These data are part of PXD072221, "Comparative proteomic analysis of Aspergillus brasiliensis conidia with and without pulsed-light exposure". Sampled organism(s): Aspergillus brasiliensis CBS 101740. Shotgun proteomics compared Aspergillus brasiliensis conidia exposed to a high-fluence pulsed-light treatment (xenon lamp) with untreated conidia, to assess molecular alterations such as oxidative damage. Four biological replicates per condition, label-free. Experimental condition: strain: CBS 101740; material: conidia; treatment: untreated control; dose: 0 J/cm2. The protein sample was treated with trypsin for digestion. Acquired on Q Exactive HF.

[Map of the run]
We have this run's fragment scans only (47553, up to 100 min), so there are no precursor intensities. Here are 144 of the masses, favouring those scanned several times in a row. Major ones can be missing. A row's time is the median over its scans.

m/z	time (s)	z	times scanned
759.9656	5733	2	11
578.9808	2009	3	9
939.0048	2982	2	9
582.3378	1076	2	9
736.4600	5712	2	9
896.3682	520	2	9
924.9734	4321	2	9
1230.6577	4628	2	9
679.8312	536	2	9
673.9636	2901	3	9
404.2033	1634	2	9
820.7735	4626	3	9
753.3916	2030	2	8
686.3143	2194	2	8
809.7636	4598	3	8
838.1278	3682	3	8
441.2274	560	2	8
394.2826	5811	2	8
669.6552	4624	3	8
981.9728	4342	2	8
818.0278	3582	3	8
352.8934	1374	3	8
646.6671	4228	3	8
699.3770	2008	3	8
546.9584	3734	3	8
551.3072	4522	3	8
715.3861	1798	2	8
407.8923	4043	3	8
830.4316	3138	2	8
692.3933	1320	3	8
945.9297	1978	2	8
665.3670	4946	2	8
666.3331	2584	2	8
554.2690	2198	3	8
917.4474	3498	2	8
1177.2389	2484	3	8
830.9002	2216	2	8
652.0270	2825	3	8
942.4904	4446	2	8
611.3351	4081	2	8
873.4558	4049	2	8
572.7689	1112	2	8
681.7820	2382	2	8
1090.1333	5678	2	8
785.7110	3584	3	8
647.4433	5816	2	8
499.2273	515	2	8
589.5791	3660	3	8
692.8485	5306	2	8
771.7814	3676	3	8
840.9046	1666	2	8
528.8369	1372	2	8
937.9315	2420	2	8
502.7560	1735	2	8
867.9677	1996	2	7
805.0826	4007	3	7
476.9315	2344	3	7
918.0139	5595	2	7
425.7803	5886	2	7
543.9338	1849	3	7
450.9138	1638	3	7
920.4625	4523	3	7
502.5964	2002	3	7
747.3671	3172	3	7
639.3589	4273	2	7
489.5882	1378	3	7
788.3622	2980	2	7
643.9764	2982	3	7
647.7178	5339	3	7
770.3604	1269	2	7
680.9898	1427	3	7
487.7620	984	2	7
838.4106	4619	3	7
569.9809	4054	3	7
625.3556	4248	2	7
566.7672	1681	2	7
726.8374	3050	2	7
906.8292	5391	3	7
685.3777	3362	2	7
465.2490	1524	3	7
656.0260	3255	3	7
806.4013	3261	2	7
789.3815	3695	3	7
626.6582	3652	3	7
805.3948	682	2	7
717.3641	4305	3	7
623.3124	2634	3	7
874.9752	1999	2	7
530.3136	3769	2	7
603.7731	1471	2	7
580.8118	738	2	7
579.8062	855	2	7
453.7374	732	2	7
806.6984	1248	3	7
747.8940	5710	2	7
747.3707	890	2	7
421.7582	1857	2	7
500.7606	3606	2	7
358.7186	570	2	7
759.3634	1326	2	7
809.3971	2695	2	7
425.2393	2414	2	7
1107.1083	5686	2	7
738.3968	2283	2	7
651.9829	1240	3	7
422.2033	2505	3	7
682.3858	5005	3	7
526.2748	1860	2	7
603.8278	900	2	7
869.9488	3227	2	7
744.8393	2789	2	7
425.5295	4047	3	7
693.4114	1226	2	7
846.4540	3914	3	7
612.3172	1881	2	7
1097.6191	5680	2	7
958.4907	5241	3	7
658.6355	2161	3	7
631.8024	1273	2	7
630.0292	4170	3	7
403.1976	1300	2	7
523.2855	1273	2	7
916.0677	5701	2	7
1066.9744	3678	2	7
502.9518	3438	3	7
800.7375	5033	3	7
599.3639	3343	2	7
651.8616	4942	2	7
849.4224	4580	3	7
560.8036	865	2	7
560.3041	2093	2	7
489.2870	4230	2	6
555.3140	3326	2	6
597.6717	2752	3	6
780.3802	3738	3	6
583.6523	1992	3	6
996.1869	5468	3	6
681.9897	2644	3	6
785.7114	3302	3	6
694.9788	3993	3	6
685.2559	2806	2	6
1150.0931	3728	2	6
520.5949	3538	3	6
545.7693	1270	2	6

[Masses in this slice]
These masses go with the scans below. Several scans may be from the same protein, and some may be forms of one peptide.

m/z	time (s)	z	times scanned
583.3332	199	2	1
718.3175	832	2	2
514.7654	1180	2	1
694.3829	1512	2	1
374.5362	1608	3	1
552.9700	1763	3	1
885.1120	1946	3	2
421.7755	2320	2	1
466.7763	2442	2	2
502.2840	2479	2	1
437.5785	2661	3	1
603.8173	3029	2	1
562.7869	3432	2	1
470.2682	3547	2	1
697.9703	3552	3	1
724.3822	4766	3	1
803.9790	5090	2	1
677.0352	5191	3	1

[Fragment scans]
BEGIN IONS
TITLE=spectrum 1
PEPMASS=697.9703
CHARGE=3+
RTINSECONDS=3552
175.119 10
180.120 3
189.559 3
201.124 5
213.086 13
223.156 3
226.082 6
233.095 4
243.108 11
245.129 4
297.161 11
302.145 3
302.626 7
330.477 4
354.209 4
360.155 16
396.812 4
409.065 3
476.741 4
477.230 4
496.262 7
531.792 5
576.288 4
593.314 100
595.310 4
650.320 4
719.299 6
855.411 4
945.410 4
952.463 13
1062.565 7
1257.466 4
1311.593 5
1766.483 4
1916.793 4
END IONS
Candidate: NQC[Carbamidomethyl]GSSFPDFPFDPPSHR (prob. 0.90)
Identified fragments:
y1: 175.119
int(PD): 213.086
b2-NH3: 226.082
b2: 243.108
int(FP): 245.129
y5++: 297.161
int(FPD): 360.155
y4: 496.262
y5-NH3: 576.288
y5: 593.314
int(PDFPFD): 719.299
y7: 855.411
y8: 952.463

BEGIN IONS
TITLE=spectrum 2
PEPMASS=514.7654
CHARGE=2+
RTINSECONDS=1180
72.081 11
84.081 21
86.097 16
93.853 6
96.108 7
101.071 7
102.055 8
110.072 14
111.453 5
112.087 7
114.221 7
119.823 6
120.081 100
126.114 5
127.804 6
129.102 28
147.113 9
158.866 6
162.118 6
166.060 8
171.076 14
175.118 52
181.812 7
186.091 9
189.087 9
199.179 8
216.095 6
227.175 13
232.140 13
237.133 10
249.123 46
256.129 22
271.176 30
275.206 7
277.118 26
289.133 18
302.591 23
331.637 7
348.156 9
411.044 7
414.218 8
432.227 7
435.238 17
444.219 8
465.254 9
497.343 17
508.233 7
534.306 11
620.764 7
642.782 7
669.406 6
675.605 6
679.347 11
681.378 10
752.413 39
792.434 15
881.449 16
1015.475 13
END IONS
Candidate: FEAFVC[Carbamidomethyl]KK (prob. 0.99)
Identified fragments:
immonium V: 72.081
immonium K-NH3: 84.081
immonium E: 102.055
immonium F: 120.081
y1-H2O: 129.102
y1: 147.113
a2: 249.123
y2: 275.206
b2: 277.118
b3: 348.156
y7-H2O++: 432.227
y3: 435.238
y4: 534.306
y5: 681.378
y6: 752.413
y7: 881.449

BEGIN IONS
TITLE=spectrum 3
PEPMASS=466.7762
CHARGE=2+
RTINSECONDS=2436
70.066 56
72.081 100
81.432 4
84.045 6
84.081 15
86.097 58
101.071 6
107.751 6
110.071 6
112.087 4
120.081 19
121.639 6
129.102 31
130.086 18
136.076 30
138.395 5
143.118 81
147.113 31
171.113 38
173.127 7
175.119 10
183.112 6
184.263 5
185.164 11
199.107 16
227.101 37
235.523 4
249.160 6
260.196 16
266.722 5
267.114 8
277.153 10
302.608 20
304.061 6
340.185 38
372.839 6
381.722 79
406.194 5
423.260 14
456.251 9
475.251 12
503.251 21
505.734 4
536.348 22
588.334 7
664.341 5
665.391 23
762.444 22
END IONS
Candidate: VAPELYLK (prob. 0.99)
Identified fragments:
immonium P: 70.066
immonium V: 72.081
immonium E-H2O: 84.045
immonium K-NH3: 84.081
immonium L/I: 86.097
y1-H2O: 129.102
y1-NH3: 130.086
immonium Y: 136.076
a2: 143.118
y1: 147.113
b2: 171.113
int(PE-CO): 199.107
int(PE): 227.101
int(LY-CO): 249.160
y2: 260.196
int(LY): 277.153
int(PEL): 340.185
y6++: 381.722
int(ELY): 406.194
y3: 423.260
int(PELY): 503.251
y4: 536.348
y5: 665.391
y6: 762.444

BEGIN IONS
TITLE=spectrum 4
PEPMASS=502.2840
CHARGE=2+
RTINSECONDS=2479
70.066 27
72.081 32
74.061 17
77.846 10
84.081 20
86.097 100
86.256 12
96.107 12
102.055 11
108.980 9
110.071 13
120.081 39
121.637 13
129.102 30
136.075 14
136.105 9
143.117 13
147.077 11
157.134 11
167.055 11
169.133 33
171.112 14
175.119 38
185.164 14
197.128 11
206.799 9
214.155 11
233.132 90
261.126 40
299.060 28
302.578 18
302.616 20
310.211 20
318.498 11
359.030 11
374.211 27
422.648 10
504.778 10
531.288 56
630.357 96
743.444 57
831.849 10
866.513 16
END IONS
Candidate: M[Oxidation]LIVGGLER (prob. 0.99)
Identified fragments:
immonium V: 72.081
immonium L/I: 86.097
immonium E: 102.055
int(GL-CO): 143.117
int(GL): 171.112
y1: 175.119
b2-CH4SO: 197.128
a2: 233.132
b2: 261.126
b3-CH4SO: 310.211
b3: 374.211
y5: 531.288
y6: 630.357
y7: 743.444

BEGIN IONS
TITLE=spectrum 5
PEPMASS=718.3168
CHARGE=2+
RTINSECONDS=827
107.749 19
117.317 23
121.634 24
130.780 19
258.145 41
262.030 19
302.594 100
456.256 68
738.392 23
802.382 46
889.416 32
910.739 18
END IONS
Candidate: TGVEC[Carbamidomethyl]SPPM[Oxidation]TNAR (prob. 0.70)
Identified fragments:
b3: 258.145
y7-CH4SO: 738.392
y7: 802.382
y8: 889.416

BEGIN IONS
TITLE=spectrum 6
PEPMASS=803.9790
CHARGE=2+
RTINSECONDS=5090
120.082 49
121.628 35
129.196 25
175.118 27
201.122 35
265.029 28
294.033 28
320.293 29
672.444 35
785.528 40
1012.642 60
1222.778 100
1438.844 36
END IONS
Candidate: APSEPINLLALSLLR (prob. 0.90)
Identified fragments:
y1: 175.118
int(LS): 201.122
y6: 672.444
y7: 785.528
y9: 1012.642
y11: 1222.778
y13: 1438.844

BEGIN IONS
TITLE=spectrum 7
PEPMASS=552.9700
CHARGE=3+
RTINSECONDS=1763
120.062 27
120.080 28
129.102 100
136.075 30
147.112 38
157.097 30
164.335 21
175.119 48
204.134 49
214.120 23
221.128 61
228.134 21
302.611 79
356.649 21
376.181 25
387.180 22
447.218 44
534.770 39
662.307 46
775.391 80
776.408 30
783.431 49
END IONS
Candidate: VGNLGDKVVISQAGDGK (prob. 0.99)
Identified fragments:
a2: 129.102
y1: 147.112
b2: 157.097
y2: 204.134
int(NL): 228.134
y4: 376.181
y5: 447.218
y7: 662.307
y8: 775.391
b8: 783.431

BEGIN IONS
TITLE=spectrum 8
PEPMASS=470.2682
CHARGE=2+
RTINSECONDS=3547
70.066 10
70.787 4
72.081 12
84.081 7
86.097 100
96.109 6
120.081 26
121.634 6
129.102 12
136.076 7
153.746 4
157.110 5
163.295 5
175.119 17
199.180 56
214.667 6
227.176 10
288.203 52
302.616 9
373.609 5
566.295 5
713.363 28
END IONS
Candidate: LIFYDIR (prob. 0.95)
Identified fragments:
immonium L/I: 86.097
immonium F: 120.081
immonium Y: 136.076
y1-H2O: 157.110
y1: 175.119
a2: 199.180
b2: 227.176
y2: 288.203
y4: 566.295
y5: 713.363

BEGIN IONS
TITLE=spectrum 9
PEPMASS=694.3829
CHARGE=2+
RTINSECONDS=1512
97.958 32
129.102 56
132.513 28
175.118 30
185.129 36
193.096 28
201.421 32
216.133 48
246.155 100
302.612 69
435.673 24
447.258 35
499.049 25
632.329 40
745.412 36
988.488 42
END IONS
Candidate: LASKDQIASLDAR (prob. 0.99)
Identified fragments:
y1: 175.118
b2: 185.129
int(SK): 216.133
y2: 246.155
y6: 632.329
y7: 745.412
y9: 988.488

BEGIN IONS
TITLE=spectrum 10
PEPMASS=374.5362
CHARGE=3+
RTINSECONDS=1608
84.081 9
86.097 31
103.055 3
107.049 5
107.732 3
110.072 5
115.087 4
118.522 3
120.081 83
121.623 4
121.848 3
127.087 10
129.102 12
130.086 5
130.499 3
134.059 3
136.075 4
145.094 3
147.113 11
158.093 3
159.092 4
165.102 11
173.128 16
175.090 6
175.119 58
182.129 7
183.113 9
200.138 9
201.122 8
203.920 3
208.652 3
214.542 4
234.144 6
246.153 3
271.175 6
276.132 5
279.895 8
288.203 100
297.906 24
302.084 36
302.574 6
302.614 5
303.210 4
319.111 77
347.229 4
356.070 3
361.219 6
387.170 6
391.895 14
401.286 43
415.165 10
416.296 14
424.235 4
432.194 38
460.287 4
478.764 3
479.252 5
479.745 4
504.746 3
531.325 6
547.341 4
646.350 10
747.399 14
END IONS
Candidate: FQVTDDLRK (prob. 0.99)
Identified fragments:
immonium K-NH3: 84.081
immonium L/I: 86.097
immonium F: 120.081
y1-H2O: 129.102
y1-NH3: 130.086
y1: 147.113
y3-NH3++: 200.138
y3++: 208.652
b2: 276.132
y2: 303.210
y3: 416.296
y8-H2O++: 478.764
y4: 531.325
y5: 646.350
y6: 747.399

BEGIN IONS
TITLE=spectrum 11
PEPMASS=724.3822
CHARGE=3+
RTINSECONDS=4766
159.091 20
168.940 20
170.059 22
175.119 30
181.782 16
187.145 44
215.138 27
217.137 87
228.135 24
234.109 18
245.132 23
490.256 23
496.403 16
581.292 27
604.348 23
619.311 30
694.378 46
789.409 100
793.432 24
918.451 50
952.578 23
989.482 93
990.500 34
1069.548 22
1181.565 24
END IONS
Candidate: MIIYKDIISGDEVLADTFK (prob. 0.90)
Identified fragments:
a2: 217.137
b2: 245.132
y5: 581.292
y6: 694.378
y11: 1181.565

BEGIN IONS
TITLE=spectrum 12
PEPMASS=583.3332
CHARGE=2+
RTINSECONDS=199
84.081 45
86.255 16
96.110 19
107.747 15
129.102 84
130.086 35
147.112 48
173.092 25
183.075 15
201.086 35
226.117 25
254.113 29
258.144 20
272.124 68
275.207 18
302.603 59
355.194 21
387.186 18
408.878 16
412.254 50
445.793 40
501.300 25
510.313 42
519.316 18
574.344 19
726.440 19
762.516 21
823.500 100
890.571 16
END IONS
Candidate: EAAAPPKPEKK (prob. 0.99)
Identified fragments:
immonium K-NH3: 84.081
y1-H2O: 129.102
y1-NH3: 130.086
y1: 147.112
a2: 173.092
b2-H2O: 183.075
b2: 201.086
b3-H2O: 254.113
int(EK): 258.144
b3: 272.124
y2: 275.207
int(KPE): 355.194
y7++: 412.254
y4: 501.300
y7: 823.500

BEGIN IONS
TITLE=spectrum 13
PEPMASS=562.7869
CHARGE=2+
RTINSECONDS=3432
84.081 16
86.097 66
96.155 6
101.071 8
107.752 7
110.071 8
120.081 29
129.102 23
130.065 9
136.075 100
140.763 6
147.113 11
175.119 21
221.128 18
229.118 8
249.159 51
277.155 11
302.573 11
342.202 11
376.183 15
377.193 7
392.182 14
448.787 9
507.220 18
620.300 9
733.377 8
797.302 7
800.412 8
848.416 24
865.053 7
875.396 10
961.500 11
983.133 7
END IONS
Candidate: YLDLIMNDK (prob. 0.99)
Identified fragments:
immonium K-NH3: 84.081
immonium L/I: 86.097
y1-H2O: 129.102
immonium Y: 136.075
y1: 147.113
int(LD): 229.118
a2: 249.159
b2: 277.155
int(LDL): 342.202
y3: 376.183
b3: 392.182
y4: 507.220
y5: 620.300
y6: 733.377
y7: 848.416
y8: 961.500

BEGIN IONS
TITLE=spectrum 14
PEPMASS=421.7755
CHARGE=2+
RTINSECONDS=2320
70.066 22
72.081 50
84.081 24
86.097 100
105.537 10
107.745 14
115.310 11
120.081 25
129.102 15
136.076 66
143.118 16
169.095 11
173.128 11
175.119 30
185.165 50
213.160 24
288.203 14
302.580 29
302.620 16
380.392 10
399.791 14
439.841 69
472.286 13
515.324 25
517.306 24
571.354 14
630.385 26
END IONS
Candidate: LVLATGIR (prob. 0.65)
Identified fragments:
immonium V: 72.081
immonium L/I: 86.097
y1: 175.119
a2: 185.165
b2: 213.160
y2: 288.203
y5: 517.306

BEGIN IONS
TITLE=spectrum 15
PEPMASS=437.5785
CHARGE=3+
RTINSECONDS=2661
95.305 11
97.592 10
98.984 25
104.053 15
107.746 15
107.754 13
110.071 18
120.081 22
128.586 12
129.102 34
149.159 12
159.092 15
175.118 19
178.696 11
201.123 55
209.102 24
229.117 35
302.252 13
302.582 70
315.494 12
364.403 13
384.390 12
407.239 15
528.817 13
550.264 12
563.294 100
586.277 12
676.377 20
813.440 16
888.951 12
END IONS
Candidate: VEVVAHIPFSGR (prob. 0.90)
Identified fragments:
immonium H: 110.071
immonium F: 120.081
y1: 175.118
a2: 201.123
int(AH): 209.102
b2: 229.117
int(VVAH): 407.239
y5: 563.294
y6: 676.377
y7: 813.440

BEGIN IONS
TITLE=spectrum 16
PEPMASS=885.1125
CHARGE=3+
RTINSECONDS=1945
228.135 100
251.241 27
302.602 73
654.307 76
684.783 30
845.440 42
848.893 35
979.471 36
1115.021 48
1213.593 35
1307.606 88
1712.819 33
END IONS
Candidate: VQVVAQAQHATGGVPFEDQHEHLR (prob. 0.60)
Identified fragments:
b2: 228.135
y10++: 654.307
y17++: 979.471
b21++: 1115.021
y22++: 1213.593
y10: 1307.606

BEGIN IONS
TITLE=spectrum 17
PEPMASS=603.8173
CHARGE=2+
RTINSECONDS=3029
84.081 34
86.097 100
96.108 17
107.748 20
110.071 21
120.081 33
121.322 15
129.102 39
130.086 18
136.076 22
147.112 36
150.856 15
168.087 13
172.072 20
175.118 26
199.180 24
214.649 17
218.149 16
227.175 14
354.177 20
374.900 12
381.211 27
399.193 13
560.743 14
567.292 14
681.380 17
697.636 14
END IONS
Candidate: GGGNLQLWYAK (prob. 0.99)
Identified fragments:
immonium K-NH3: 84.081
immonium L/I: 86.097
y1-H2O: 129.102
y1-NH3: 130.086
immonium Y: 136.076
y1: 147.112
b3: 172.072
y2: 218.149
y3: 381.211
b5: 399.193
y4: 567.292

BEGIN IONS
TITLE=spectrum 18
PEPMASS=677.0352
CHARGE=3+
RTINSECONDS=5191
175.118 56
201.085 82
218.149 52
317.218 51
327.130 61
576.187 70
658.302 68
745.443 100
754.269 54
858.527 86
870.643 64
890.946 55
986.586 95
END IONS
Candidate: ESGAEALIAEAGALDLSLVAK via the M+1 peak (prob. 0.90)
Identified fragments:
int(AE): 201.085
y2: 218.149
y3: 317.218
b4-H2O: 327.130
b7: 658.302
y7: 745.443
y8: 858.527
y10: 986.586

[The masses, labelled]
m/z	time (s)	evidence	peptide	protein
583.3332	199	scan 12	EAAAPPKPEKK	Lysine--tRNA ligase (A0A1L9V152)
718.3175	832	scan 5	TGVEC[Carbamidomethyl]SPPM[Oxidation]TNAR (uncertain)	Lysine--tRNA ligase (A0A1L9V152), if the peptide is right
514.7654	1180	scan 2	FEAFVC[Carbamidomethyl]KK	Lysine--tRNA ligase (A0A1L9V152)
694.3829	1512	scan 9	LASKDQIASLDAR	L-type lectin-like domain-containing protein (A0A1L9U6E5)
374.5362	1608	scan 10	FQVTDDLRK	Lysine--tRNA ligase (A0A1L9V152)
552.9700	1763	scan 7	VGNLGDKVVISQAGDGK	Ribosomal protein L22e (A0A1L9UWA8)
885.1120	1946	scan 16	VQVVAQAQHATGGVPFEDQHEHLR (uncertain)	Lysine--tRNA ligase (A0A1L9V152), if the peptide is right
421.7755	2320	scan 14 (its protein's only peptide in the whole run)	LVLATGIR (uncertain)	FAD/NAD(P)-binding domain-containing protein (A0A1L9U7L1), if the peptide is right (rests on one peptide)
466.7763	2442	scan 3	VAPELYLK	Lysine--tRNA ligase (A0A1L9V152)
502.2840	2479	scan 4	M[Oxidation]LIVGGLER	Lysine--tRNA ligase (A0A1L9V152)
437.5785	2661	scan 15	VEVVAHIPFSGR	Ribosomal protein L22e (A0A1L9UWA8)
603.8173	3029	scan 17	GGGNLQLWYAK	L-type lectin-like domain-containing protein (A0A1L9U6E5)
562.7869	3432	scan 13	YLDLIMNDK	Lysine--tRNA ligase (A0A1L9V152)
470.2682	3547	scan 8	LIFYDIR	Lysine--tRNA ligase (A0A1L9V152)
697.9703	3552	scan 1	NQC[Carbamidomethyl]GSSFPDFPFDPPSHR	Uncharacterized protein (A0A1L9UM59)
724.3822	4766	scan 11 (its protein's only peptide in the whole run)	MIIYKDIISGDEVLADTFK	Translationally-controlled tumor protein homolog (A0A1L9USD1) (rests on one peptide)
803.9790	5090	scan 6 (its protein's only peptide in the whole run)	APSEPINLLALSLLR	Uncharacterized protein (A0A1L9UAC7) (rests on one peptide)
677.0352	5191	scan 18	ESGAEALIAEAGALDLSLVAK via the M+1 peak	Uncharacterized protein (A0A1L9UL52)

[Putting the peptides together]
- Scans 2, 3, 4, 8, 10, 12 and 13: 7 peptides of Lysine--tRNA ligase (ASPBRDRAFT_36867, A0A1L9V152). These scans cover residues 49-59, 98-106, 141-147, 235-243, 302-318 and 488-495 of its 604 residues. Scans 5 and 16 may belong here too.
- Scans 7 and 15: 2 peptides of Ribosomal protein L22e (ASPBRDRAFT_117328, A0A1L9UWA8). These scans cover residues 45-73 of its 127 residues.
- Scans 9 and 17: 2 peptides of L-type lectin-like domain-containing protein (ASPBRDRAFT_136332, A0A1L9U6E5). These scans cover residues 97-107 and 318-330 of its 416 residues.